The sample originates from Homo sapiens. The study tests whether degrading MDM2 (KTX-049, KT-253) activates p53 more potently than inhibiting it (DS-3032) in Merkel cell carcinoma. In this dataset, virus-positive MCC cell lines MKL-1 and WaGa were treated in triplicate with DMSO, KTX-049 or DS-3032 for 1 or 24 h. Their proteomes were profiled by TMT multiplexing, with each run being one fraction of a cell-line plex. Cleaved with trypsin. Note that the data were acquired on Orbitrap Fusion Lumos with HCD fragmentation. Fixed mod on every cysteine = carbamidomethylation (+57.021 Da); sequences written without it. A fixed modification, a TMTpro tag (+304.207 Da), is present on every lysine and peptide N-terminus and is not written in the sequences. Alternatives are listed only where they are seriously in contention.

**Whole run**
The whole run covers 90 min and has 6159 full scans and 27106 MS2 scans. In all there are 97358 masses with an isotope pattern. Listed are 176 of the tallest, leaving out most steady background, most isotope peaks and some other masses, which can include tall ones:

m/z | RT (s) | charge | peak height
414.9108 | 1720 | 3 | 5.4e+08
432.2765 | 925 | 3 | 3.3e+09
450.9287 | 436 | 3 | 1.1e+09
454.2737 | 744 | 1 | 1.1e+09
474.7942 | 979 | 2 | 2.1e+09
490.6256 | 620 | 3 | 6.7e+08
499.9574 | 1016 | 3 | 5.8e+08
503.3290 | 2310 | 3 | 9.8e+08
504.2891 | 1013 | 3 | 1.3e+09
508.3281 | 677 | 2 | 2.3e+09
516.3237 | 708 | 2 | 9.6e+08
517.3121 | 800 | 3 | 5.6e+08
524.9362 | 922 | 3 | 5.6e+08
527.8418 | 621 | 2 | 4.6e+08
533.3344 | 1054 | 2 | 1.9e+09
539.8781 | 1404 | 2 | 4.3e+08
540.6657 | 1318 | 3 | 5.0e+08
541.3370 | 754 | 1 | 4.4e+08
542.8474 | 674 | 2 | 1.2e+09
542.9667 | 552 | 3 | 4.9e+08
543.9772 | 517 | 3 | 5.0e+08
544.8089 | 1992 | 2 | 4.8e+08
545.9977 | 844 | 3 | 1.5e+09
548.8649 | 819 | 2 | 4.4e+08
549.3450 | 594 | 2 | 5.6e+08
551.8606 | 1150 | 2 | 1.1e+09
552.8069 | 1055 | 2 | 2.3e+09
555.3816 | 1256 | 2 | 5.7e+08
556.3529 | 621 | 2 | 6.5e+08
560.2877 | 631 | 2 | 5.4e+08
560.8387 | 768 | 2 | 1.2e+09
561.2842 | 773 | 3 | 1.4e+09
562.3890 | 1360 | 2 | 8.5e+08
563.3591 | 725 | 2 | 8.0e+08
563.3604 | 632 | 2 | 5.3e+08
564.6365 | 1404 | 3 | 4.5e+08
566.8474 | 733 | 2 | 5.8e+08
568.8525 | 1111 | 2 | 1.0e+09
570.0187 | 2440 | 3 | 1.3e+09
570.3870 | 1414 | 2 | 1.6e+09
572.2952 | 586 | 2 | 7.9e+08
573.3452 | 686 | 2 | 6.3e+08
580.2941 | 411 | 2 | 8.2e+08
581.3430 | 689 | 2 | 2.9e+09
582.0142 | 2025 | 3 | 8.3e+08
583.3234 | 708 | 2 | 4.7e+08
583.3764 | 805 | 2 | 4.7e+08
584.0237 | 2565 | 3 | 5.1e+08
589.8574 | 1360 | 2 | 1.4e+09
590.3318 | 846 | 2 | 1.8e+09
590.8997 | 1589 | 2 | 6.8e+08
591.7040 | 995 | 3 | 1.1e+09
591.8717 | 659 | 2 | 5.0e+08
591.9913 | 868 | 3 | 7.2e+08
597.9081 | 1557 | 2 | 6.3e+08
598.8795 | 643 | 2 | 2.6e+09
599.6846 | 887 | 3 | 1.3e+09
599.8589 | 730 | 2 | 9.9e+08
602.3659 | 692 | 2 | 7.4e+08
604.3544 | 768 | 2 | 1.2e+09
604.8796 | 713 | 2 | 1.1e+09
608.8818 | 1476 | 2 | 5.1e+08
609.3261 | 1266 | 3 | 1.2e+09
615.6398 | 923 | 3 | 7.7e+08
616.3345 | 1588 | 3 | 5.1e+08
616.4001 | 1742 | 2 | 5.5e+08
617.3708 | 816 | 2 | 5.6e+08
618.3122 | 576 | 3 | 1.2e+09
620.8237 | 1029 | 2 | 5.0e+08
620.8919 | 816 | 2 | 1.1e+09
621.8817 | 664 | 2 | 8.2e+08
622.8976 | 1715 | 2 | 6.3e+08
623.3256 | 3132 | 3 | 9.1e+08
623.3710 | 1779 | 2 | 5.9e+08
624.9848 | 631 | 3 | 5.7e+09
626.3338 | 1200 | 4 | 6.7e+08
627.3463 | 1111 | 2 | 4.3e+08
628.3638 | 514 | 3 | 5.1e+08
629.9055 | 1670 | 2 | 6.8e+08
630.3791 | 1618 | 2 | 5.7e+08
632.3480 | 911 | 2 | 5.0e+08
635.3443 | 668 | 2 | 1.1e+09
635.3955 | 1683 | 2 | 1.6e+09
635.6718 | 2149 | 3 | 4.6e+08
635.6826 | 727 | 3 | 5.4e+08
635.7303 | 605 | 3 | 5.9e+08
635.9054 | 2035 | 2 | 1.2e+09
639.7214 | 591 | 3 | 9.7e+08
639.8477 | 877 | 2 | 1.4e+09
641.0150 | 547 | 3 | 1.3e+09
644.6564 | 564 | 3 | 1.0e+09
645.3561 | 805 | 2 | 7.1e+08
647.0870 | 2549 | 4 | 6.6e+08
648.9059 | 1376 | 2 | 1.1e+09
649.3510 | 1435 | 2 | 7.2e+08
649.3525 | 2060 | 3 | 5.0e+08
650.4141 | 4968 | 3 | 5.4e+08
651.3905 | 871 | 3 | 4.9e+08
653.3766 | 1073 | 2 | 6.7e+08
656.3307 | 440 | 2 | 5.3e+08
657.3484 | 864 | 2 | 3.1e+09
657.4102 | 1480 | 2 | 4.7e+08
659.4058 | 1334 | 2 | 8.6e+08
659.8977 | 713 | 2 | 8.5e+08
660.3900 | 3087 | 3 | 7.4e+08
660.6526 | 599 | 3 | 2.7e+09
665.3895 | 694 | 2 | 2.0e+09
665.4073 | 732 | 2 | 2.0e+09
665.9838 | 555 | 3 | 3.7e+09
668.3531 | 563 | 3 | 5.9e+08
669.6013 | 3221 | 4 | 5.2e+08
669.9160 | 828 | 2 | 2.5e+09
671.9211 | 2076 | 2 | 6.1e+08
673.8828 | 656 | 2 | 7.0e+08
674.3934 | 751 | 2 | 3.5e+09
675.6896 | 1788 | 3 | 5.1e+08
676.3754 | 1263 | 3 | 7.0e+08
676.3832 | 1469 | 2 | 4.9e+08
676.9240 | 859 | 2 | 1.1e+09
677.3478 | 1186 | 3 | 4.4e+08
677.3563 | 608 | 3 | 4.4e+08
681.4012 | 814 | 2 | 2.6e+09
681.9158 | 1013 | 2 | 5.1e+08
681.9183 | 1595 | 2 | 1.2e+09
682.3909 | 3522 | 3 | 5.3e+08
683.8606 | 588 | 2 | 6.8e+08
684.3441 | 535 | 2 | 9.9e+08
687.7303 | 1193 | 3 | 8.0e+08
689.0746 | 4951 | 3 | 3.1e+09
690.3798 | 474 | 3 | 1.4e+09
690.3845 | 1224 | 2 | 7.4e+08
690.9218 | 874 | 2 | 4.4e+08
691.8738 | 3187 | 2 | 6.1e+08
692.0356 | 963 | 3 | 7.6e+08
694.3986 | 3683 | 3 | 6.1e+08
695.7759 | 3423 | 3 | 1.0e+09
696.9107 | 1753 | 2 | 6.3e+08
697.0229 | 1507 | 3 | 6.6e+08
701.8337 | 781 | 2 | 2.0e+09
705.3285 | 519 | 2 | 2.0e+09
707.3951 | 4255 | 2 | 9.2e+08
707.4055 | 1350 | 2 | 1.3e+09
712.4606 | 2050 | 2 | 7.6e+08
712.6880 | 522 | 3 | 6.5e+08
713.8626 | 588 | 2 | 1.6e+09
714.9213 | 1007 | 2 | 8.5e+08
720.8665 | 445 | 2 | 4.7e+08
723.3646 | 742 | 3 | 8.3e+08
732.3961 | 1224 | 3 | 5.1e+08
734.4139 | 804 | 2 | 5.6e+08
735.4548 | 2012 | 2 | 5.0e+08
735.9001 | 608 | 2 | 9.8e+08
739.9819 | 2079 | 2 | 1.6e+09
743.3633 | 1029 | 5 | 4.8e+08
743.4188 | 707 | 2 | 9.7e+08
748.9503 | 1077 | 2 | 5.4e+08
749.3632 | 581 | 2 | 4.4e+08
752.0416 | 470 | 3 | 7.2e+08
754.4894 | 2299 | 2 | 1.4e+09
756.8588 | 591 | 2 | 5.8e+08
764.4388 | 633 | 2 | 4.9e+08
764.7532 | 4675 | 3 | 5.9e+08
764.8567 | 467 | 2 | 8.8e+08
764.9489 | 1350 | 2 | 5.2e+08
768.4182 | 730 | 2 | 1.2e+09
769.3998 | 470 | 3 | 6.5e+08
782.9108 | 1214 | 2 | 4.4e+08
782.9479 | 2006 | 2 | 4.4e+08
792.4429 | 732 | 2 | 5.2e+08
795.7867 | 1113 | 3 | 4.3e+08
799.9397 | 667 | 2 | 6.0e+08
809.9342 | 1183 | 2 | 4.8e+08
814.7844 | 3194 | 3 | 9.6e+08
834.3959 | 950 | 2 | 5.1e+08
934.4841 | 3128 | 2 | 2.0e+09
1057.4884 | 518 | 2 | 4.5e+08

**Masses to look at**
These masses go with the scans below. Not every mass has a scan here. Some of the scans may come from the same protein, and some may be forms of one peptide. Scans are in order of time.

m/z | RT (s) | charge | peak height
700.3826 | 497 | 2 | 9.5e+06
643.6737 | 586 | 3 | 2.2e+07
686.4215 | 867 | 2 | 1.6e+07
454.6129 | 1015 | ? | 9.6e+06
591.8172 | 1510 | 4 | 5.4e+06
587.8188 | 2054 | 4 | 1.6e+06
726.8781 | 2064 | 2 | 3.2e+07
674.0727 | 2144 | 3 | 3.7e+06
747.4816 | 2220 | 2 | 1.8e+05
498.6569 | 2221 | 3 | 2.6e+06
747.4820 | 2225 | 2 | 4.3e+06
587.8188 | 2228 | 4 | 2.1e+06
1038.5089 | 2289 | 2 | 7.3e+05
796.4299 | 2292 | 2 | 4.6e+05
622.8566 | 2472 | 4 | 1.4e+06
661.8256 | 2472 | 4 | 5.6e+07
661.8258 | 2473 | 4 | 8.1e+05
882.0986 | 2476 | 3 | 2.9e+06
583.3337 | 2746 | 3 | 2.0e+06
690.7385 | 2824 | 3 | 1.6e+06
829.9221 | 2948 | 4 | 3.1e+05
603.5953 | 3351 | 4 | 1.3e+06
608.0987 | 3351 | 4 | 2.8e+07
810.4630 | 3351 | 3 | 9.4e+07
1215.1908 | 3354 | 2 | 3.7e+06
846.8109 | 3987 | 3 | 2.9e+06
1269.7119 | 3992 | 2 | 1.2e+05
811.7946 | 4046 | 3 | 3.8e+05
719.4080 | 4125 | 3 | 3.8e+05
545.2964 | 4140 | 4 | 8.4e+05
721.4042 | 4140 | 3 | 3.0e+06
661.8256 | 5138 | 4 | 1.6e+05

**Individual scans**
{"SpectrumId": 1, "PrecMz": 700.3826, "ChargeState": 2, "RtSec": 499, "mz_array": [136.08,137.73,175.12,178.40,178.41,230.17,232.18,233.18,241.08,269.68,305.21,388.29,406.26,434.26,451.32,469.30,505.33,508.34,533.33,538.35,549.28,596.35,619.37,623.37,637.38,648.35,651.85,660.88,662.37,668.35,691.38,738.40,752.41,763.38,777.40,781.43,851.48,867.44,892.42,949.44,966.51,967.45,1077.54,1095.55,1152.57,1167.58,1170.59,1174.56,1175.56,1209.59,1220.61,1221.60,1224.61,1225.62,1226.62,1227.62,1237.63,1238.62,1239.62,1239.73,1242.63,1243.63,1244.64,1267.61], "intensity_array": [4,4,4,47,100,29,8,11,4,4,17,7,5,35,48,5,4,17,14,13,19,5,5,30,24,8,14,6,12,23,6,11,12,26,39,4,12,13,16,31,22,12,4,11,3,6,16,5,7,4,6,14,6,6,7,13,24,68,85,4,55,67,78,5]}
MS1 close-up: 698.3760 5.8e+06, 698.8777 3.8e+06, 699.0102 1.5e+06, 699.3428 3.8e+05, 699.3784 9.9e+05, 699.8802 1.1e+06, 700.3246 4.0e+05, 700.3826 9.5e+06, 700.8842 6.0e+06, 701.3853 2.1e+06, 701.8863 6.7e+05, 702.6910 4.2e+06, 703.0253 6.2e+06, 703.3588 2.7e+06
Candidates:
#1 EDVDEGK - high
Source protein: Chromodomain-helicase-DNA-binding protein 8 (CHD8, Q9HCK8)
Labelled peaks: y1 +K = 451.32, y2 +G = 508.34, y3 +E = 637.38, y4 +D = 752.41, y5 +V = 851.48, y6 +D = 966.51, b1 +E = 434.26, b2 +D = 549.28, b3 +V = 648.35, b4 +D = 763.38, b5 +E = 892.42, b6 +G = 949.44, y3-18 = 619.37, a1 = 406.26, precursor-18^2 = 691.38, cleaved tag = 305.21

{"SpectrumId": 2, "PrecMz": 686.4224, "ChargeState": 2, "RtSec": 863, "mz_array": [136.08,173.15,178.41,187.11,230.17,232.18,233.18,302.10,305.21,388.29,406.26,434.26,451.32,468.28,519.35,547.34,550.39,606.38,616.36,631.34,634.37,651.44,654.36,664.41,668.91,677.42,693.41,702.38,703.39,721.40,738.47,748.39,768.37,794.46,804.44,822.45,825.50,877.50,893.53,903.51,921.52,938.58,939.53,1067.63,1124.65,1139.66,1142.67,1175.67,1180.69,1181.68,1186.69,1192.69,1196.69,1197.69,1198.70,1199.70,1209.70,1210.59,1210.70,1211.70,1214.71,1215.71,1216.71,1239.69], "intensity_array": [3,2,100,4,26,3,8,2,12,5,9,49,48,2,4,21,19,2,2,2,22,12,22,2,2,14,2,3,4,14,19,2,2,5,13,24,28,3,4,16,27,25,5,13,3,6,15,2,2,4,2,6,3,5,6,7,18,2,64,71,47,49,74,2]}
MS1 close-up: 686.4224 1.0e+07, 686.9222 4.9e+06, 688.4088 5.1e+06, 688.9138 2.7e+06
Candidates:
#1 ELSSTVK - high
Source protein: Intron Large complex component GCFC2 (GCFC2, P16383)
Labelled peaks: y1 +K = 451.32, y2 +V = 550.39, y3 +T = 651.44, y4 +S = 738.47, y5 +S = 825.50, y6 +L = 938.58, b1 +E = 434.26, b2 +L = 547.34, b3 +S = 634.37, b4 +S = 721.40, b5 +T = 822.45, b6 +V = 921.52, b3-18 = 616.36, b4-18 = 703.39, b5-18 = 804.44, b6-18 = 903.51, a1 = 406.26, a2 = 519.35, a3 = 606.38, a4 = 693.41, a5 = 794.46, a6 = 893.53, precursor-18^2 = 677.42, cleaved tag = 305.21

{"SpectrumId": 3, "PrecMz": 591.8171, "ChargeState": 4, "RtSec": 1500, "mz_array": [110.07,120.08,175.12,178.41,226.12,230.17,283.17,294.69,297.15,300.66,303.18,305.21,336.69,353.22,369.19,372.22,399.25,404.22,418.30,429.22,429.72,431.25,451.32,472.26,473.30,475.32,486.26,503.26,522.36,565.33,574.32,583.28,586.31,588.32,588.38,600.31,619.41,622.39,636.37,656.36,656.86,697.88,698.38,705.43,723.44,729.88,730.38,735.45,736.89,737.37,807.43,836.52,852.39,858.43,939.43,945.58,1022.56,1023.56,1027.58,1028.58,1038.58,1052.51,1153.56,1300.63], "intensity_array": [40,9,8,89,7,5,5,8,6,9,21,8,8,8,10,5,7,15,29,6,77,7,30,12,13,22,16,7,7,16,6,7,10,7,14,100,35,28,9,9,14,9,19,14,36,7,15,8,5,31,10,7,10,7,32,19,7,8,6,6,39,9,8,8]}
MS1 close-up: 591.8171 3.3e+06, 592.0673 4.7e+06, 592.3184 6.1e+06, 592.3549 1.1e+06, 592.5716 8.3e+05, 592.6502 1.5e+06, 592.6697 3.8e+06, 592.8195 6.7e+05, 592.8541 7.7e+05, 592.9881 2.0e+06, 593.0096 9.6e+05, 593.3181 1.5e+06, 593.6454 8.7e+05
Candidates:
#1 LM[+15.9949]ANGVM[+15.9949]GDGHPLFHK - high
Source protein: Chromodomain-helicase-DNA-binding protein 8 (CHD8, Q9HCK8)
Labelled peaks: y1 +K = 451.32, y2 +H = 588.38, y2^2 = 294.69, y3 +F = 735.45, y5 +PL = 945.58, y5^2 = 473.30, y9^2 = 656.36, y10^2 +M[+15.9949] = 729.88, b1 +L = 418.30, b2 +M[+15.9949] = 565.33, b3 +A = 636.37, b5 +NG = 807.43, y10-64^2 = 697.88, imm H = 110.07, imm F = 120.08, cleaved tag = 305.21, y9^2+i = 656.86
Probable second peptide in the scan: GIFTISDHPAEQR, charge 3, m/z 592.32; its peaks: y1 = 175.12, y2 = 303.18, b2 = 475.32, y4 = 503.26, y5 = 600.31, b3 = 622.39, b4 = 723.44, y6 = 737.37, b5 = 836.52, y7 = 852.39, y8 = 939.43, b7 = 1038.58, y9 = 1052.51, y10 = 1153.56, y11 = 1300.63

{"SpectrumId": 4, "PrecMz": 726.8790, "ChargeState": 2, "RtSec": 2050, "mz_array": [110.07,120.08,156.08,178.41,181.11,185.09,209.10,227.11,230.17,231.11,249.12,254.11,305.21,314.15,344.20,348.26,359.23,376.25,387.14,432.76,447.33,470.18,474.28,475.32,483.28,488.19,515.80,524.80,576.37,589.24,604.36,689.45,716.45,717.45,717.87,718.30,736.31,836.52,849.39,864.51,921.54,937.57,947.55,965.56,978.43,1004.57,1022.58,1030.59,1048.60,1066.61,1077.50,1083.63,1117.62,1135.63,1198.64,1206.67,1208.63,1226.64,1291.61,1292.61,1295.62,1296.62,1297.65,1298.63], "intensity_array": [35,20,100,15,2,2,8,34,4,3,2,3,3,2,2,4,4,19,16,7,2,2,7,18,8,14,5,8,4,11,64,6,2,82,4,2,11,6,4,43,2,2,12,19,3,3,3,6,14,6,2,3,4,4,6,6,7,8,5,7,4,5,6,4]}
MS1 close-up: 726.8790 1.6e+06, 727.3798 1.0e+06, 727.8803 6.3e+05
Candidates:
#1 AVEIFTTCAH - high
Source protein: Importin-9 (IPO9, Q96P70)
Labelled peaks: y1 +H = 156.08, y2 +A = 227.11, y3 +C = 387.14, y4 +T = 488.19, y5 +T = 589.24, y6 +F = 736.31, y7 +I = 849.39, y8 +E = 978.43, y9 +V = 1077.50, b1 +A = 376.25, b2 +V = 475.32, b3 +E = 604.36, b4 +I = 717.45, b5 +F = 864.51, b6 +T = 965.56, b7 +T = 1066.61, b8 +C = 1226.64, y2-18 = 209.10, y4-18 = 470.18, y6-18 = 718.30, b6-18 = 947.55, b7-18 = 1048.60, b8-18 = 1208.63, a1 = 348.26, a2 = 447.33, a3 = 576.37, a4 = 689.45, a5 = 836.52, a6 = 937.57, a8 = 1198.64, precursor-18^2 = 717.87, internal-FT-18 = 231.11, internal-FT = 249.12, imm H = 110.07, imm F = 120.08, cleaved tag = 305.21

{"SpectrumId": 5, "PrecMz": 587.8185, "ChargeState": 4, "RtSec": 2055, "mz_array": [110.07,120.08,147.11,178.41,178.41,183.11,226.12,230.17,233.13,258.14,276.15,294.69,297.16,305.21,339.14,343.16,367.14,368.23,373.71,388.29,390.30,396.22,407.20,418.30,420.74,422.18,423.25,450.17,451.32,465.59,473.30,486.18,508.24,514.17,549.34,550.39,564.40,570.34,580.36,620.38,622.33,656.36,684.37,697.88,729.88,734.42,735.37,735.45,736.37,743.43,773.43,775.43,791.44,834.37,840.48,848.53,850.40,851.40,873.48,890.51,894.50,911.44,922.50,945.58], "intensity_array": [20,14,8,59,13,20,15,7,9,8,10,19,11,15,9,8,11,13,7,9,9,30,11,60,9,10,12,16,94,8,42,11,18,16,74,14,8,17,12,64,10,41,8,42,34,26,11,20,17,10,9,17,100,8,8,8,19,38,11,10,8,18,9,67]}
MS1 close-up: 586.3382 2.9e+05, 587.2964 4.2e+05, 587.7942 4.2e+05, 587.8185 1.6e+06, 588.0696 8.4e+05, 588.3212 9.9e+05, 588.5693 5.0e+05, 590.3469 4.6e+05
Relative to scan 3, the neutral mass is about 15.99 Da lighter. Shared peaks include that scan's b1, y1, y2^2, y3, y5, y5^2, y9^2 and y10^2. Moved by the same mass: that scan's b2 to 549.34, b3 to 620.38, b5 to 791.44.
Candidates:
#1 LMANGVM[+15.9949]GDGHPLFHK - high
Source protein: Chromodomain-helicase-DNA-binding protein 8 (CHD8, Q9HCK8)
Labelled peaks: y1 +K = 451.32, y2^2 +H = 294.69, y3 +F = 735.45, y3^2 = 368.23, y4 +L = 848.53, y5 +P = 945.58, y5^2 = 473.30, y7^2 +GH = 570.34, y9^2 +GD = 656.36, y10^2 +M[+15.9949] = 729.88, b1 +L = 418.30, b2 +M = 549.34, b3 +A = 620.38, b4 +N = 734.42, b5 +G = 791.44, b6 +V = 890.51, y10-64^2 = 697.88, b5-18 = 773.43, b6-17 = 873.48, a1 = 390.30, internal-GDGH = 367.14, imm H = 110.07, imm F = 120.08, cleaved tag = 305.21

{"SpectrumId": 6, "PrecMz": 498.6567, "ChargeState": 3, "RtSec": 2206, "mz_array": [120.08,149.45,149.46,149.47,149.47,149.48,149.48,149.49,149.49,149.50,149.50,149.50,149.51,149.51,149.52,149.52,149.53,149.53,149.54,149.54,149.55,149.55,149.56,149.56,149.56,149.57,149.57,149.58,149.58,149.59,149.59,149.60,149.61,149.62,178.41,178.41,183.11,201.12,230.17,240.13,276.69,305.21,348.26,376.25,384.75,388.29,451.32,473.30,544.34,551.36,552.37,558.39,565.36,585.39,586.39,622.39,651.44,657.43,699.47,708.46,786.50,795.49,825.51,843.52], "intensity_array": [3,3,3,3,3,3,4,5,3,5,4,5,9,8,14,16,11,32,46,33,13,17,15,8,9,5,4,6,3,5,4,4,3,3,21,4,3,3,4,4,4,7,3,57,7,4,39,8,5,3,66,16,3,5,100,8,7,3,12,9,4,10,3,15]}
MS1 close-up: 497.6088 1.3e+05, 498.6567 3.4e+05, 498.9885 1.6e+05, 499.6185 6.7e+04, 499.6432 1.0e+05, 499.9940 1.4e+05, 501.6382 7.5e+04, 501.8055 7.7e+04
Candidates:
#1 APIISGVTK - high
Source protein: Tubulin polymerization-promoting protein (TPPP, O94811)
Labelled peaks: y1 +K = 451.32, y2 +T = 552.37, y2^2 = 276.69, y3 +V = 651.44, y4 +G = 708.46, y5 +S = 795.49, b1 +A = 376.25, b2 +P = 473.30, b3 +I = 586.39, b4 +I = 699.47, b5 +S = 786.50, b6 +G = 843.52, b6-18 = 825.51, a1 = 348.26, a3 = 558.39, internal-IS-18 = 183.11, internal-IS = 201.12, cleaved tag = 305.21

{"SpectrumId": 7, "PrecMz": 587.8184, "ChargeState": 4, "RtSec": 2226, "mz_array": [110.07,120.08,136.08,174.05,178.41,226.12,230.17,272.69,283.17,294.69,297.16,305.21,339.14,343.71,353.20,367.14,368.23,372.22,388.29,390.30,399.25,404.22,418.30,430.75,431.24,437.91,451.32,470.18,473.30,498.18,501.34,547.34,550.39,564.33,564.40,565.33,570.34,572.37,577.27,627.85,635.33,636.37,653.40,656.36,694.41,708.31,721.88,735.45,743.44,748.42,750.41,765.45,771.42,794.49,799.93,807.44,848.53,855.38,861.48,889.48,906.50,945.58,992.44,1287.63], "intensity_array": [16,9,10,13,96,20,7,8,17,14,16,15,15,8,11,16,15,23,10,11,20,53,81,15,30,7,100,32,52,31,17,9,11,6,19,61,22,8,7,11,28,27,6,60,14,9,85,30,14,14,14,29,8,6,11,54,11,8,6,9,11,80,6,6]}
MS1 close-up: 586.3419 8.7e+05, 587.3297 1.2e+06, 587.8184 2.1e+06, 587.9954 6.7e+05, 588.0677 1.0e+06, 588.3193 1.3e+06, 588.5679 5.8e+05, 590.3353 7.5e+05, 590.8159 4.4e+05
The same precursor as scan 5, but 3 min later. A modification may sit on another residue here, which would move the fragments between the two sites. Shared peaks include scan 5's y2^2, y3, y3^2, y4, y5, y5^2, y7^2 and y9^2.
Candidates:
#1 LM[+15.9949]ANGVMGDGHPLFHK - high
Source protein: Chromodomain-helicase-DNA-binding protein 8 (CHD8, Q9HCK8)
Labelled peaks: y1 +K = 451.32, y2^2 +H = 294.69, y3 +F = 735.45, y3^2 = 368.23, y4 +L = 848.53, y5 +P = 945.58, y5^2 = 473.30, y7^2 +GH = 570.34, y8^2 +D = 627.85, y9^2 +G = 656.36, y9^3 = 437.91, y10^2 +M = 721.88, y11^2 +V = 771.42, y12^2 +G = 799.93, b1 +L = 418.30, b2 +M[+15.9949] = 565.33, b3 +A = 636.37, b4 +N = 750.41, b5 +G = 807.44, b6 +V = 906.50, b2-64 = 501.34, b3-64 = 572.37, b5-64 = 743.44, b6-17 = 889.48, a1 = 390.30, internal-GDGH = 367.14, imm H = 110.07, imm F = 120.08, cleaved tag = 305.21

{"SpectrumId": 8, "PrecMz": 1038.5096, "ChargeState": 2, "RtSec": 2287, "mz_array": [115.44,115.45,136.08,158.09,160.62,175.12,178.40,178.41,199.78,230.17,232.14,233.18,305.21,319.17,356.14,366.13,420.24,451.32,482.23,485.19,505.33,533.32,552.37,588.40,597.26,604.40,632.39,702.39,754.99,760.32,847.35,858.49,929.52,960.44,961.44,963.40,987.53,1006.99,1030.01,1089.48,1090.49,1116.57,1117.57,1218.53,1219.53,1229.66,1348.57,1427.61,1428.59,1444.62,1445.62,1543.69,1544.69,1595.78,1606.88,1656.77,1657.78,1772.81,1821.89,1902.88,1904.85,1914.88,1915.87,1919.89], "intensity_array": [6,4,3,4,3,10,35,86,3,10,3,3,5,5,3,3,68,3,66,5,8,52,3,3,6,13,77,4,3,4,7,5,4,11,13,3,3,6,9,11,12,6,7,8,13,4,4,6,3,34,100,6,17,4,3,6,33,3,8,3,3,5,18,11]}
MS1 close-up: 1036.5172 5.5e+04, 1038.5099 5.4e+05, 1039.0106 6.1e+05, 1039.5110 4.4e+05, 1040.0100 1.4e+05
Candidates:
#1 DIVPEEELSYDYSGR - high
Source protein: Histone-lysine N-methyltransferase SETMAR (SETMAR, Q53H47)
Labelled peaks: y1 +R = 175.12, y2 +G = 232.14, y3 +S = 319.17, y4 +Y = 482.23, y5 +D = 597.26, y6 +Y = 760.32, y7 +S = 847.35, y8 +L = 960.44, y9 +E = 1089.48, y10 +E = 1218.53, y12 +PE = 1444.62, y13 +V = 1543.69, y14 +I = 1656.77, b1 +D = 420.24, b2 +I = 533.32, b3 +V = 632.39, b5 +PE = 858.49, b6 +E = 987.53, b7 +E = 1116.57, b8 +L = 1229.66, y1-17 = 158.09, a2 = 505.33, a3 = 604.40, internal-PEE = 356.14, internal-SYD = 366.13, internal-PEEE = 485.19, imm Y = 136.08, cleaved tag = 305.21, y8+i = 961.44, y9+i = 1090.49, b7+i = 1117.57

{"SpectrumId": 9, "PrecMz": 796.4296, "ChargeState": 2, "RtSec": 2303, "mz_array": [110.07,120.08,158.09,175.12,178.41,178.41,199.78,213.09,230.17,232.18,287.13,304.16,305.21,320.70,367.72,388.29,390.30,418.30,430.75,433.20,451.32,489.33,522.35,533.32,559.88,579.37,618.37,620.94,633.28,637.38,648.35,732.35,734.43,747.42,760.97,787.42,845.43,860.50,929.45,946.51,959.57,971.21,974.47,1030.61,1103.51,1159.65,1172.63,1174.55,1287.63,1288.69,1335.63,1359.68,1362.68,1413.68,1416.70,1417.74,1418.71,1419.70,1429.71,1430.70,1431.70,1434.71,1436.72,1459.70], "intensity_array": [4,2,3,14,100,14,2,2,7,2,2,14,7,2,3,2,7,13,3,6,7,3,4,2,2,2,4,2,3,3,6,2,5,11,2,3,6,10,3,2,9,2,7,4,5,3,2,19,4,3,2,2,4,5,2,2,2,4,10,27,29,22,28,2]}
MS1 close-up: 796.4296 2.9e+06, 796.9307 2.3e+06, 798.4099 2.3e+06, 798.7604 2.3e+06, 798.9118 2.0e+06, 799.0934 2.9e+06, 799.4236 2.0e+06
Candidates:
#1 LAEELVAEEER - high
Source protein: Tetratricopeptide repeat protein 31 (TTC31, Q49AM3)
Labelled peaks: y1 +R = 175.12, y2 +E = 304.16, y3 +E = 433.20, y5 +AE = 633.28, y6 +V = 732.35, y7 +L = 845.43, y8 +E = 974.47, y9 +E = 1103.51, y10 +A = 1174.55, b1 +L = 418.30, b2 +A = 489.33, b3 +E = 618.37, b4 +E = 747.42, b5 +L = 860.50, b6 +V = 959.57, b7 +A = 1030.61, b8 +E = 1159.65, b9 +E = 1288.69, b10 +E = 1417.74, y1-17 = 158.09, y2-17 = 287.13, a1 = 390.30, precursor-18^2 = 787.42, cleaved tag = 305.21

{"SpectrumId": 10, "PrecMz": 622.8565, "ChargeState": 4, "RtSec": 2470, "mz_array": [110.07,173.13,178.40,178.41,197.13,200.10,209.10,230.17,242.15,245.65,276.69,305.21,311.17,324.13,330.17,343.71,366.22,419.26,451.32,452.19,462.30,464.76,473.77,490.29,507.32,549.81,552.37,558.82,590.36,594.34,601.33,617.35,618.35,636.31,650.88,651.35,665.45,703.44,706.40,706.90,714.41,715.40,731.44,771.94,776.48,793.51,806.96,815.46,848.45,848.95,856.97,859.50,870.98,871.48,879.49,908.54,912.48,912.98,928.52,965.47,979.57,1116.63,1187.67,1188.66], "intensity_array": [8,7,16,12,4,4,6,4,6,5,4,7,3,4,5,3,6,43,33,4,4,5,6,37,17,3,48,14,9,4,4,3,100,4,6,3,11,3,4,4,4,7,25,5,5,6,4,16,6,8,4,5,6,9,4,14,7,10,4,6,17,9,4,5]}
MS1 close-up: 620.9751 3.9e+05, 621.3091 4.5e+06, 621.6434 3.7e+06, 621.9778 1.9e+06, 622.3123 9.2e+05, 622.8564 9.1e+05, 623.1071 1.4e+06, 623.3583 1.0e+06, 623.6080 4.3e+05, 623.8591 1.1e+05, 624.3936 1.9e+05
Candidates:
#1 NAQLQSLELAHADQLTK - high
Source protein: Ankyrin repeat domain-containing protein 17 (ANKRD17, O75179)
Labelled peaks: y1 +K = 451.32, y2 +T = 552.37, y2^2 = 276.69, y3 +L = 665.45, y4 +Q = 793.51, y5 +D = 908.54, y6 +A = 979.57, y7 +H = 1116.63, y7^2 = 558.82, y8 +A = 1187.67, y8^2 = 594.34, y9^2 +L = 650.88, y10^2 +E = 715.40, y11^2 +L = 771.94, y12^2 +S = 815.46, y13^2 +Q = 879.49, b1 +N = 419.26, b2 +A = 490.29, b3 +Q = 618.35, b4 +L = 731.44, b5 +Q = 859.50, b8 +SLE = 1188.66, b13^2 = 848.45, b14^2 +Q = 912.48, y4-17 = 776.48, y7-18^2 = 549.81, y10-18^2 = 706.40, y13-17^2 = 870.98, b3-17 = 601.33, b4-17 = 714.41, b6-18 = 928.52, a2 = 462.30, a3 = 590.36, a4 = 703.44, internal-AQ = 200.10, internal-AH = 209.10, internal-QL = 242.15, internal-HAD = 324.13, internal-SLE = 330.17, internal-HADQ = 452.19, imm H = 110.07, cleaved tag = 305.21, y10-18^2+i = 706.90, b13^2+i = 848.95, y13-17^2+i = 871.48, b14^2+i = 912.98

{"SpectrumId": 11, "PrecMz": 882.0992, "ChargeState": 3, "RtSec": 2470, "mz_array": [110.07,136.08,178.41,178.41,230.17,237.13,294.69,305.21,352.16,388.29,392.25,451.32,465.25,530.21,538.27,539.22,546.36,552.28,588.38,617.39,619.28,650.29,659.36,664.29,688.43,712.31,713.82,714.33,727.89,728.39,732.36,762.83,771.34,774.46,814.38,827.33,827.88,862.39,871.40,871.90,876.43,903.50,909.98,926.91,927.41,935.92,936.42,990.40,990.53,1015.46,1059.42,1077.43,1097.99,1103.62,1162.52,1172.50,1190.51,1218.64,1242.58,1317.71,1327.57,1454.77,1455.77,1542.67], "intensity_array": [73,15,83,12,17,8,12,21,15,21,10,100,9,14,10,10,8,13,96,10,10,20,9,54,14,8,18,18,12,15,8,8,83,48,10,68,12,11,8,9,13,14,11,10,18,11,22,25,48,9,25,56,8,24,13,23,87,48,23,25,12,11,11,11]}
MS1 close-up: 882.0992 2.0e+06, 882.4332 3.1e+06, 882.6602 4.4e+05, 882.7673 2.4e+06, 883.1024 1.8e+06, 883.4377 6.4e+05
Candidates:
#1 SCCDYSLHVDISEWHK - high
Source protein: Dihydropyrimidinase-related protein 2 (DPYSL2, Q16555)
Labelled peaks: y1 +K = 451.32, y2 +H = 588.38, y2^2 = 294.69, y3 +W = 774.46, y4 +E = 903.50, y5 +S = 990.53, y6 +I = 1103.62, y7 +D = 1218.64, y8 +V = 1317.71, y8^2 = 659.36, y9 +H = 1454.77, y9^2 = 727.89, b1 +S = 392.25, b2 +C = 552.28, b3 +C = 712.31, b4 +D = 827.33, b5 +Y = 990.40, b6 +S = 1077.43, b7 +L = 1190.51, b8 +H = 1327.57, b8^2 = 664.29, b9^2 +V = 713.82, b10^2 +D = 771.34, b11^2 +I = 827.88, b12^2 +S = 871.40, b13^2 +E = 935.92, b6-18 = 1059.42, b7-18 = 1172.50, b12-18^2 = 862.39, b13-18^2 = 926.91, a7 = 1162.52, precursor-17^3 = 876.43, internal-HV = 237.13, internal-HVD = 352.16, internal-LHVD = 465.25, imm H = 110.07, imm Y = 136.08, cleaved tag = 305.21, b9^2+i = 714.33, y9^2+i = 728.39, b12^2+i = 871.90, b13-18^2+i = 927.41, b13^2+i = 936.42, y9+i = 1455.77

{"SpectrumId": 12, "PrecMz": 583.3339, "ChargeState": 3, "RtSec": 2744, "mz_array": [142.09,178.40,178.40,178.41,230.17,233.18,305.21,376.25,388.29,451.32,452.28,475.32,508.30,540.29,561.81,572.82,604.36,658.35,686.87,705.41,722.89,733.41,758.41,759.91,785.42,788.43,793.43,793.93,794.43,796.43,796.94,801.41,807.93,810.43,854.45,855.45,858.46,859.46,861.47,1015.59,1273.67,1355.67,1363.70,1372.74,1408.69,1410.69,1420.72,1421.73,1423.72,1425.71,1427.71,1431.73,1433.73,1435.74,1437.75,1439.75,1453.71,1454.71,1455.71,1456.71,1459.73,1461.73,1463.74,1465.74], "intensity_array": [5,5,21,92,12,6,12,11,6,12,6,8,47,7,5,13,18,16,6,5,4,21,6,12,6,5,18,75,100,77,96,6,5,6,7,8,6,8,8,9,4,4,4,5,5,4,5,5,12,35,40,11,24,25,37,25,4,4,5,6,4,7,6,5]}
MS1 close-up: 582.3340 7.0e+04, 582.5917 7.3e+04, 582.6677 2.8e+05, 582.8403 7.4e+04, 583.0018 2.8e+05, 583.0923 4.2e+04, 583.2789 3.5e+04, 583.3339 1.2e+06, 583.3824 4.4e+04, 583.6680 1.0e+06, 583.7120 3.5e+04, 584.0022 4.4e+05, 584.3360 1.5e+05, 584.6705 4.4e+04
Candidates: unknown

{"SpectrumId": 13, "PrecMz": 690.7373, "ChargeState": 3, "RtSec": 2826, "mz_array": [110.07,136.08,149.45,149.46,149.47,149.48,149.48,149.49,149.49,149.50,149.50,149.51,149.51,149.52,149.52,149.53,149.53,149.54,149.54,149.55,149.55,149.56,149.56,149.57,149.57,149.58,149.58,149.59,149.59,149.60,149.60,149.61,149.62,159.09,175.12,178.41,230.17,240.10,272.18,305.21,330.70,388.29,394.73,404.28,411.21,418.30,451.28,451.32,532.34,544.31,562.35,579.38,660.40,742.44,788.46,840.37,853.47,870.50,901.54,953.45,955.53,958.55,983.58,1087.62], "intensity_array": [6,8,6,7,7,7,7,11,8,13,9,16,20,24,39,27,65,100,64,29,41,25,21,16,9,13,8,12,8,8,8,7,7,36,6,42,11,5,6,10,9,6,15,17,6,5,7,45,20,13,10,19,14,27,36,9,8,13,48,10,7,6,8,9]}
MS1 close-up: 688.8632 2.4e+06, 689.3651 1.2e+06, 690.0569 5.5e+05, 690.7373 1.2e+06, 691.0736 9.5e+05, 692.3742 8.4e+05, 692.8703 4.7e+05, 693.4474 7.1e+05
Candidates:
#1 VQQQLWLQYQK - high
Source protein: Astrotactin-2 (ASTN2, O75129)
Labelled peaks: y1 +K = 451.32, y2 +Q = 579.38, y3 +Y = 742.44, y4 +Q = 870.50, y5 +L = 983.58, b1 +V = 404.28, b2 +Q = 532.34, b3 +Q = 660.40, b4 +Q = 788.46, b5 +L = 901.54, b6 +W = 1087.62, y2-17 = 562.35, y4-17 = 853.47, imm Y = 136.08, imm W = 159.09, cleaved tag = 305.21

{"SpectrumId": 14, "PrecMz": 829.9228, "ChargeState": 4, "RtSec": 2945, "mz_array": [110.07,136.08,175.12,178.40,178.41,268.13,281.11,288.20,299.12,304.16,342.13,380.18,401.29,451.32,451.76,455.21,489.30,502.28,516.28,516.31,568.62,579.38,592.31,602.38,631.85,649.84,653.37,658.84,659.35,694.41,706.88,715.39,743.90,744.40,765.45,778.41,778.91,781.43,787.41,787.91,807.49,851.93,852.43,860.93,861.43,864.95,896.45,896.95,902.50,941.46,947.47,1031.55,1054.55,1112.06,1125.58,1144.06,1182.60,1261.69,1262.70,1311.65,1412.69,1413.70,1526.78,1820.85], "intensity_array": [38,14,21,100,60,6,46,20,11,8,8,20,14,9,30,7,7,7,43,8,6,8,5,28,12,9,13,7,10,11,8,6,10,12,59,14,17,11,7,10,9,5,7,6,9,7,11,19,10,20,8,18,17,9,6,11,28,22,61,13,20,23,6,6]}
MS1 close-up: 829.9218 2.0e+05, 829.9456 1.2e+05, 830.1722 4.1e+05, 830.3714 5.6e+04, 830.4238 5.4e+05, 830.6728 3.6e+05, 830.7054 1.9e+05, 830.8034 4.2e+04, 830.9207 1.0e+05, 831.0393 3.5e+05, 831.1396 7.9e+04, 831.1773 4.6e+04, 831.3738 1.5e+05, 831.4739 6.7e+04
Candidates:
#1 PSIYHEPSTIGSM[+15.9949]ALTEGALCQHDLIR - high
Source protein: Hyccin 2 (HYCC2, Q8IXS8)
Labelled peaks: y1 +R = 175.12, y2 +I = 288.20, y3 +L = 401.29, y4 +D = 516.31, y5 +H = 653.37, y6 +Q = 781.43, y7 +C = 941.46, y8 +L = 1054.55, y9 +A = 1125.58, y10 +G = 1182.60, y11 +E = 1311.65, y12 +T = 1412.69, b2 +PS = 489.30, b3 +I = 602.38, b4 +Y = 765.45, b5 +H = 902.50, b5^2 = 451.76, b6 +E = 1031.55, b6^2 = 516.28, b9^2 +PST = 658.84, b10^2 +I = 715.39, b11^2 +G = 743.90, b12^2 +S = 787.41, b13^2 +M[+15.9949] = 860.93, b14^2 +A = 896.45, b9-18^2 = 649.84, b12-18^2 = 778.41, b13-18^2 = 851.93, imm H = 110.07, imm Y = 136.08, b9^2+i = 659.35, b11^2+i = 744.40, b12-18^2+i = 778.91, b12^2+i = 787.91, b13-18^2+i = 852.43, b13^2+i = 861.43, b14^2+i = 896.95, y12+i = 1413.70

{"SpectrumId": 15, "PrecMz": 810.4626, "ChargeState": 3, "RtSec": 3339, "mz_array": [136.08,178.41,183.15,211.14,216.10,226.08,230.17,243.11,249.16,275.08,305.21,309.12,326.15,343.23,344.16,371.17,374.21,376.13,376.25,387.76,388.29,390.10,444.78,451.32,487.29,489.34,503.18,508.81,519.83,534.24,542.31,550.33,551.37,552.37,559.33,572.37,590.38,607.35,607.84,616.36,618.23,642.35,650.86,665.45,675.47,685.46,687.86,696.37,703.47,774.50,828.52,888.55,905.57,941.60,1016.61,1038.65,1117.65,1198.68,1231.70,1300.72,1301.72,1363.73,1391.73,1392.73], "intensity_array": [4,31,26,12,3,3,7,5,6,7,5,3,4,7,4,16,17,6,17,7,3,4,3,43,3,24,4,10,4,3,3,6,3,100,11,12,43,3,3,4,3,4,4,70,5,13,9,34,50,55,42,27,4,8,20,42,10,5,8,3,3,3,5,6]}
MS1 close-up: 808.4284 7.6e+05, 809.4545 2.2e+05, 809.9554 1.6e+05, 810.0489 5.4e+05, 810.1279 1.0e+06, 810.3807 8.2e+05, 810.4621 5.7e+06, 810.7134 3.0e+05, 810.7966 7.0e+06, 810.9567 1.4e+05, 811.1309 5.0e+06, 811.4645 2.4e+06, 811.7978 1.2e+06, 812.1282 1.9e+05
Candidates:
#1 AITIANQTNCPLYITK - high
Source protein: Dihydropyrimidinase-related protein 2 (DPYSL2, Q16555)
Labelled peaks: y1 +K = 451.32, y2 +T = 552.37, y3 +I = 665.45, y4 +Y = 828.52, y5 +L = 941.60, y6 +P = 1038.65, y6^2 = 519.83, y7 +C = 1198.68, b1 +A = 376.25, b2 +I = 489.34, b3 +T = 590.38, b4 +I = 703.47, b5 +A = 774.50, b6 +N = 888.55, b7 +Q = 1016.61, b8 +T = 1117.65, b9 +N = 1231.70, b10 +C = 1391.73, b3-18 = 572.37, b4-18 = 685.46, a4 = 675.47, a10 = 1363.73, internal-PL-28 = 183.15, internal-PL = 211.14, internal-TN = 216.10, internal-NQ = 243.11, internal-NC = 275.08, internal-NQT-18 = 326.15, internal-NQT = 344.16, internal-CPL = 371.17, internal-PLY = 374.21, internal-TNC = 376.13, internal-PLYI = 487.29, internal-CPLY = 534.24, imm Y = 136.08, cleaved tag = 305.21, b10+i = 1392.73

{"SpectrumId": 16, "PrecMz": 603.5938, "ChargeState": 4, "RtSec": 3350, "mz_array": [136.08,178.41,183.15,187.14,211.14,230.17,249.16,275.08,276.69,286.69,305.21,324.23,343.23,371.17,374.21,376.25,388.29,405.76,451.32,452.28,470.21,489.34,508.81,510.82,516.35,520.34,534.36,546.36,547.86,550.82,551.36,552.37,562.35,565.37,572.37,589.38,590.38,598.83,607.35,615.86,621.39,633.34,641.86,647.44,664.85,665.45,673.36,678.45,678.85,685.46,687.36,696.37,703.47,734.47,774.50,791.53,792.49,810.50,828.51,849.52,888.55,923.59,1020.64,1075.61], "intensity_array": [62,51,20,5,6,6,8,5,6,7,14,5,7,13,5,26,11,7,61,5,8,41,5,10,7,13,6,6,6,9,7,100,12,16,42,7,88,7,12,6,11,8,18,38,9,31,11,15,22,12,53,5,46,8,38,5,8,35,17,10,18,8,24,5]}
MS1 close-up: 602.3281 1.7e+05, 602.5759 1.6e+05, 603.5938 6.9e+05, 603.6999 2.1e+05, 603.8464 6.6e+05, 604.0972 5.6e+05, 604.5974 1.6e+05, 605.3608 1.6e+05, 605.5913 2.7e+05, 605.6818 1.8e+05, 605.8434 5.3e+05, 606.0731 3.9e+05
Candidates: unidentified

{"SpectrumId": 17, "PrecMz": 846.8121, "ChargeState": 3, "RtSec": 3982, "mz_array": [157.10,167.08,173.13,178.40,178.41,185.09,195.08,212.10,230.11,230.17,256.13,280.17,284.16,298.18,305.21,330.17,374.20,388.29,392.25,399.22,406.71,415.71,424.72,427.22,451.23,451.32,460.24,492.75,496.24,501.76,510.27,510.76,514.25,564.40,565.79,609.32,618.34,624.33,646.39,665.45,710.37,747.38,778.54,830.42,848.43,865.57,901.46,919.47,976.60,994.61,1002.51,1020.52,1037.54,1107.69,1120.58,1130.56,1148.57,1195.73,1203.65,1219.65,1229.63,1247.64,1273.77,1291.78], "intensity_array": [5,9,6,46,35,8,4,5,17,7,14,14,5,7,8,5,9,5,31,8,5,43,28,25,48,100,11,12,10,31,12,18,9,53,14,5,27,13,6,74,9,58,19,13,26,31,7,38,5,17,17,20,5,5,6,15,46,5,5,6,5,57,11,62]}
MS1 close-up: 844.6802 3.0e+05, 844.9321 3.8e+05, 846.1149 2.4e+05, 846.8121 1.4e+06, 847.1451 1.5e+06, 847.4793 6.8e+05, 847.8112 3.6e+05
Candidates:
#1 SPEETATQVPSLESLTLK - high
Source protein: Chromodomain-helicase-DNA-binding protein 8 (CHD8, Q9HCK8)
Labelled peaks: y1 +K = 451.32, y2 +L = 564.40, y3 +T = 665.45, y4 +L = 778.54, y5 +S = 865.57, y6 +E = 994.61, y7 +L = 1107.69, y9 +PS = 1291.78, y9^2 = 646.39, b1 +S = 392.25, b3 +PE = 618.34, b4 +E = 747.38, b5 +T = 848.43, b6 +A = 919.47, b7 +T = 1020.52, b8 +Q = 1148.57, b9 +V = 1247.64, y6-18 = 976.60, y9-18 = 1273.77, b5-18 = 830.42, b6-18 = 901.46, b7-18 = 1002.51, b8-18 = 1130.56, b9-18 = 1229.63, a8 = 1120.58, a9 = 1219.65, internal-PS-28 = 157.10, internal-PS-18 = 167.08, internal-PS = 185.09, internal-TQ-18 = 212.10, internal-TQ = 230.11, internal-PSL-18 = 280.17, internal-VPS = 284.16, internal-PSL = 298.18, internal-SLE = 330.17, internal-PSLE = 427.22, internal-PSLES = 514.25, cleaved tag = 305.21

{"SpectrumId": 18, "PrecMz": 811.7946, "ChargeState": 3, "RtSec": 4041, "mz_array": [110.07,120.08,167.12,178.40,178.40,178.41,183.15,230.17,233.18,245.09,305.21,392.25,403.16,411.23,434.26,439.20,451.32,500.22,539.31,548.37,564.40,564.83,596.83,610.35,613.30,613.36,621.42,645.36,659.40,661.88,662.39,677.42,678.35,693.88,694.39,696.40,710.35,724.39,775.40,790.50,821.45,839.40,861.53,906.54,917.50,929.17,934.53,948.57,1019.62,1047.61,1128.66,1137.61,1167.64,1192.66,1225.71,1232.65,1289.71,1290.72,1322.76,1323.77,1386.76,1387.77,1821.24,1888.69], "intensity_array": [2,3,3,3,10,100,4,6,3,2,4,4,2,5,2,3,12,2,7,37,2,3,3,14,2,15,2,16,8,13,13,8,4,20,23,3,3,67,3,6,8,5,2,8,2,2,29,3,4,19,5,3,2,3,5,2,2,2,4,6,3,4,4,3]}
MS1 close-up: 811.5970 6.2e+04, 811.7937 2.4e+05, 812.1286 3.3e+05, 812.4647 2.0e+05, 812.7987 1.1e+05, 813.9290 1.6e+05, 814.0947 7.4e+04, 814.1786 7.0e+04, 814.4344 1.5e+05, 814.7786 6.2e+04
Candidates:
#1 SFANPLLPPPM[+15.9949]SAIEPK - high
Source protein: Netrin receptor DCC (DCC, P43146)
Labelled peaks: y1 +K = 451.32, y2 +P = 548.37, y3 +E = 677.42, y4 +I = 790.50, y5 +A = 861.53, y6 +S = 948.57, y8 +PM[+15.9949] = 1192.66, y8^2 = 596.83, y9 +P = 1289.71, y9^2 = 645.36, y10 +P = 1386.76, y10^2 = 693.88, b1 +S = 392.25, b2 +F = 539.31, b3 +A = 610.35, b4 +N = 724.39, b5 +P = 821.45, b6 +L = 934.53, b7 +L = 1047.61, y3-18 = 659.40, y8-64 = 1128.66, y8-64^2 = 564.83, y9-64 = 1225.71, y9-64^2 = 613.36, y10-64 = 1322.76, y10-64^2 = 661.88, b6-17 = 917.50, a4 = 696.40, a6 = 906.54, a7 = 1019.62, internal-PM[+15.9949] = 245.09, internal-PM[+15.9949]SA = 403.16, internal-AIEP = 411.23, internal-PPPM[+15.9949] = 439.20, internal-PPM[+15.9949]SA = 500.22, internal-PPM[+15.9949]SAI = 613.30, imm F = 120.08, cleaved tag = 305.21, y10-64^2+i = 662.39, y10^2+i = 694.39, y9+i = 1290.72, y10-64+i = 1323.77, y10+i = 1387.77

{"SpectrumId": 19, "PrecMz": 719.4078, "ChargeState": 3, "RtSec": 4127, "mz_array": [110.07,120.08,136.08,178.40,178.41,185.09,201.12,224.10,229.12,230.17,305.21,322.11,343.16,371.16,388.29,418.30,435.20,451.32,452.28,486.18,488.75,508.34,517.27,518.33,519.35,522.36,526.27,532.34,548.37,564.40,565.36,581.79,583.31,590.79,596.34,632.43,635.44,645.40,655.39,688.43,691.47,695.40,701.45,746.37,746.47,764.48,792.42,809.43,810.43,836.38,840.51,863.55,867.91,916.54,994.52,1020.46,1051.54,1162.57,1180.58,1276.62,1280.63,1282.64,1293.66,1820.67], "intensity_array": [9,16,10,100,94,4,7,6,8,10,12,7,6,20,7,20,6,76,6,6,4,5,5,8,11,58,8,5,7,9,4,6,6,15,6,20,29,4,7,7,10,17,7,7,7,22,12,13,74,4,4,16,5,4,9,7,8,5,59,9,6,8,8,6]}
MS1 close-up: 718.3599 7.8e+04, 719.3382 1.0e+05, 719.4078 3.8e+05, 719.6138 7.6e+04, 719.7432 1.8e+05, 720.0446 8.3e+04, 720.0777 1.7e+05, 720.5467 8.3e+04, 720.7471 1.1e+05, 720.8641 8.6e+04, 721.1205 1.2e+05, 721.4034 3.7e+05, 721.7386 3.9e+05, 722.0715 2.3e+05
Candidates: none found

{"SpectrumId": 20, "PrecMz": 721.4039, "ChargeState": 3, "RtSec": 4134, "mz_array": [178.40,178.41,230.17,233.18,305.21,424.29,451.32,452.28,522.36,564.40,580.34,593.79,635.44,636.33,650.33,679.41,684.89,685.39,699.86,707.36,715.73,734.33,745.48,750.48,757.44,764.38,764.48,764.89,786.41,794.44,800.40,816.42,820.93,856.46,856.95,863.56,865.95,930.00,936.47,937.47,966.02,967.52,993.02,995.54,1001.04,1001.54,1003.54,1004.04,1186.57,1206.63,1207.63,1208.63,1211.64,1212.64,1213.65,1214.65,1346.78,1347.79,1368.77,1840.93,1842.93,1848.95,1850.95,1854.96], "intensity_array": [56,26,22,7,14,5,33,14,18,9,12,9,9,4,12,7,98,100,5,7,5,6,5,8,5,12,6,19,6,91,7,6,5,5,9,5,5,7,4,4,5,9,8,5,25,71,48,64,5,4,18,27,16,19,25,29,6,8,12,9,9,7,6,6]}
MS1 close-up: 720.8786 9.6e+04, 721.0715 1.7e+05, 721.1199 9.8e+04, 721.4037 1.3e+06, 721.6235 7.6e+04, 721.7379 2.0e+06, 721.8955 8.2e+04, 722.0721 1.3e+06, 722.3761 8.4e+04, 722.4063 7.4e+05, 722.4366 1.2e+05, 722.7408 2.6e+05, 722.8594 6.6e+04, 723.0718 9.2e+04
Candidates:
#1 FQVDPSGEIVELAK, carrying a sodium ion in place of a proton (+21.982 Da) at an undetermined site - fairly high
Source protein: MYG1 exonuclease (MYG1, Q9HB07)
Labelled peaks: y1 +K = 451.32, y2 +A = 522.36, y3 +L = 635.44, y4 +E = 764.48, y5 +V = 863.56, y10 = 1368.77, y10^2 = 684.89, b1 +F = 452.28, b2 +Q = 580.34, b3 +V = 679.41, b4 +D = 794.44, b8 = 1186.57, a1 = 424.29, precursor-17^3 = 715.73, cleaved tag = 305.21, y10^2+i = 685.39

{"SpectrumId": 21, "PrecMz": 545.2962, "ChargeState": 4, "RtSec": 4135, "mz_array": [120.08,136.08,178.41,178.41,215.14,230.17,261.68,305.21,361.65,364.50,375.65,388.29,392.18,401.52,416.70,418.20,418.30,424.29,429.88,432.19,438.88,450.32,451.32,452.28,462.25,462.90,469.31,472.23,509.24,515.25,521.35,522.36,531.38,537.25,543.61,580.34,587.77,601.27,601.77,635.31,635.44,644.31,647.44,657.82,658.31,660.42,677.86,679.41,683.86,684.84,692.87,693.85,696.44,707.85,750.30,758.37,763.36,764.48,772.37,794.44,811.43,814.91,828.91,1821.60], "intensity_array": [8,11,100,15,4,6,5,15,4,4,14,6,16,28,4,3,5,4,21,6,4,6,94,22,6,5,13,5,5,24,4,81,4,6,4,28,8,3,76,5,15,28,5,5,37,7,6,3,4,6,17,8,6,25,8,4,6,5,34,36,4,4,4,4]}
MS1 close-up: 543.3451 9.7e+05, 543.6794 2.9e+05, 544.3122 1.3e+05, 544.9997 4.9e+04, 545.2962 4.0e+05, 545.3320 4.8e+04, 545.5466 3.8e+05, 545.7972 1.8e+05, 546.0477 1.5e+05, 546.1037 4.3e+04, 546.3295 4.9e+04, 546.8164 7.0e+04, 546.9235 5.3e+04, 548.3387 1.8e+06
Against scan 20, this peptide measures about 15.97 Da heavier. Shared peaks include scan 20's b1, b2, b3, b4, y1, y2, y3 and y4. Shifted by that mass, divided by the ion's charge: that scan's y10^2 to 692.87.
Candidates:
#1 FQVDPSGEIVELAK with a calcium ion in place of two protons (+37.947 Da); the site is not settled - fairly high
Source protein: MYG1 exonuclease (MYG1, Q9HB07)
Labelled peaks: y1 +K = 451.32, y2 +A = 522.36, y2^2 = 261.68, y3 +L = 635.44, y4 +E = 764.48, y10^2 = 692.87, b1 +F = 452.28, b2 +Q = 580.34, b3 +V = 679.41, b4 +D = 794.44, y10-18^2 = 683.86, a1 = 424.29, imm F = 120.08, cleaved tag = 305.21

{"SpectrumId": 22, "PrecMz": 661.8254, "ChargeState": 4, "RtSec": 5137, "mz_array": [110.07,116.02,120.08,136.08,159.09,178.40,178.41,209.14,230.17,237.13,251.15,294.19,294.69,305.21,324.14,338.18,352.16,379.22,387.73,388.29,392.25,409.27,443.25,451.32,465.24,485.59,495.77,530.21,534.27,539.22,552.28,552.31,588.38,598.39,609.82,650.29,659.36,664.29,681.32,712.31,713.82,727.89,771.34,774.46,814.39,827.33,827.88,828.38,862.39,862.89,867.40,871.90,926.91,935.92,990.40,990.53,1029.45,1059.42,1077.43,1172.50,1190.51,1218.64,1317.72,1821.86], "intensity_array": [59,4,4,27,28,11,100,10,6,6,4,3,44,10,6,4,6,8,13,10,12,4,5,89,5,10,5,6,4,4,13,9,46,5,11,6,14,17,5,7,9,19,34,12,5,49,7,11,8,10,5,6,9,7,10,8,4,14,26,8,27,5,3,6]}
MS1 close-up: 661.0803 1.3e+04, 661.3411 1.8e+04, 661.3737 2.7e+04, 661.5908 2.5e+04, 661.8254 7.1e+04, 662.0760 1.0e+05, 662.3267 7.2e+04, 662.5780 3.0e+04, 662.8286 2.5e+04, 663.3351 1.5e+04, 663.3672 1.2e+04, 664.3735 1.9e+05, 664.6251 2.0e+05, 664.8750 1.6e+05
Same neutral mass as scan 11, at another charge, but 44 min later. The peaks in common include that scan's y2, y2^2, y3, y5, y7, y8, y8^2 and y9^2.
Candidates:
#1 SCCDYSLHVDISEWHK - high
Source protein: Dihydropyrimidinase-related protein 2 (DPYSL2, Q16555)
Labelled peaks: y1 +K = 451.32, y2 +H = 588.38, y2^2 = 294.69, y3 +W = 774.46, y3^2 = 387.73, y5 +SE = 990.53, y5^2 = 495.77, y6^2 +I = 552.31, y7 +D = 1218.64, y7^2 = 609.82, y8 +V = 1317.72, y8^2 = 659.36, y9^2 +H = 727.89, y9^3 = 485.59, b1 +S = 392.25, b2 +C = 552.28, b3 +C = 712.31, b4 +D = 827.33, b5 +Y = 990.40, b6 +S = 1077.43, b7 +L = 1190.51, b8^2 +H = 664.29, b9^2 +V = 713.82, b10^2 +D = 771.34, b11^2 +I = 827.88, b13^2 +SE = 935.92, y3-17^2 = 379.22, y4-18^2 = 443.25, b2-18 = 534.27, b6-18 = 1059.42, b7-18 = 1172.50, b12-18^2 = 862.39, b13-18^2 = 926.91, internal-HV-28 = 209.14, internal-HV = 237.13, internal-LH = 251.15, internal-WH = 324.14, internal-SLH = 338.18, internal-HVD = 352.16, internal-LHVD = 465.24, imm H = 110.07, imm Y = 136.08, imm W = 159.09, cleaved tag = 305.21, b11^2+i = 828.38, b12-18^2+i = 862.89

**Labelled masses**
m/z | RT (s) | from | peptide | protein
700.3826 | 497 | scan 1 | EDVDEGK | CHD8
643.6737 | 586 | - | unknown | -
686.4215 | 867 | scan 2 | ELSSTVK | GCFC2
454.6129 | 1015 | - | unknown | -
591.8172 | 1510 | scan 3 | LM[+15.9949]ANGVM[+15.9949]GDGHPLFHK | CHD8
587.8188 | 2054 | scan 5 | LMANGVM[+15.9949]GDGHPLFHK | CHD8
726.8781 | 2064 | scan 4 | AVEIFTTCAH | IPO9
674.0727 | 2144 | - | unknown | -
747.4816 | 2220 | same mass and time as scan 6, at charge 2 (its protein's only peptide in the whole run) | APIISGVTK | TPPP (rests on one peptide)
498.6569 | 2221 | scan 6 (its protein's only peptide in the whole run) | APIISGVTK | TPPP (rests on one peptide)
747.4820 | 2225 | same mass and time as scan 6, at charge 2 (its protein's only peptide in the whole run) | APIISGVTK | TPPP (rests on one peptide)
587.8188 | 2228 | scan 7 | LM[+15.9949]ANGVMGDGHPLFHK | CHD8
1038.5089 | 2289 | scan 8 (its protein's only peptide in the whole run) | DIVPEEELSYDYSGR | SETMAR (rests on one peptide)
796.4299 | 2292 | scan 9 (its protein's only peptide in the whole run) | LAEELVAEEER | TTC31 (rests on one peptide)
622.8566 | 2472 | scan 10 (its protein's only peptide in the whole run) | NAQLQSLELAHADQLTK | ANKRD17 (rests on one peptide)
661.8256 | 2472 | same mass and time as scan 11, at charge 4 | SCCDYSLHVDISEWHK | DPYSL2
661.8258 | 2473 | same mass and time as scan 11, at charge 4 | SCCDYSLHVDISEWHK | DPYSL2
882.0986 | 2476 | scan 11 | SCCDYSLHVDISEWHK | DPYSL2
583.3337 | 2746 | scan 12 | unknown | -
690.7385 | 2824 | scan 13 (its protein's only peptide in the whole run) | VQQQLWLQYQK | ASTN2 (rests on one peptide)
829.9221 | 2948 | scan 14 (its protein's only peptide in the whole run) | PSIYHEPSTIGSM[+15.9949]ALTEGALCQHDLIR | HYCC2 (rests on one peptide)
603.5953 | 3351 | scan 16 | unknown | -
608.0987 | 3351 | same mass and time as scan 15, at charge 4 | AITIANQTNCPLYITK | DPYSL2
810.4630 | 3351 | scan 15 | AITIANQTNCPLYITK | DPYSL2
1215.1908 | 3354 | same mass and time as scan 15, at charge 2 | AITIANQTNCPLYITK | DPYSL2
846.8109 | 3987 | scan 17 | SPEETATQVPSLESLTLK | CHD8
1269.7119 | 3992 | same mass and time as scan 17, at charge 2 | SPEETATQVPSLESLTLK | CHD8
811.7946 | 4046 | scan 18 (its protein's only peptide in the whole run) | SFANPLLPPPM[+15.9949]SAIEPK | DCC (rests on one peptide)
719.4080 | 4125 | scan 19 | unknown | -
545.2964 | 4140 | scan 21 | FQVDPSGEIVELAK with a calcium ion in place of two protons (+37.947 Da) (unlocalised) | MYG1
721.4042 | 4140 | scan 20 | FQVDPSGEIVELAK with a sodium ion in place of a proton (+21.982 Da) (unlocalised) | MYG1
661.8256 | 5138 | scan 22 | SCCDYSLHVDISEWHK | DPYSL2

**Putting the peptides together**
- Scans 1, 3, 5, 7 and 17: 3 peptides of Chromodomain-helicase-DNA-binding protein 8 (CHD8, Q9HCK8). These scans cover residues 765-771, 2008-2025 and 2270-2285 of its 2581 residues.
- Scans 11, 15 and 22: 2 peptides of Dihydropyrimidinase-related protein 2 (DPYSL2, Q16555). These scans cover residues 131-146 and 239-254 of its 572 residues.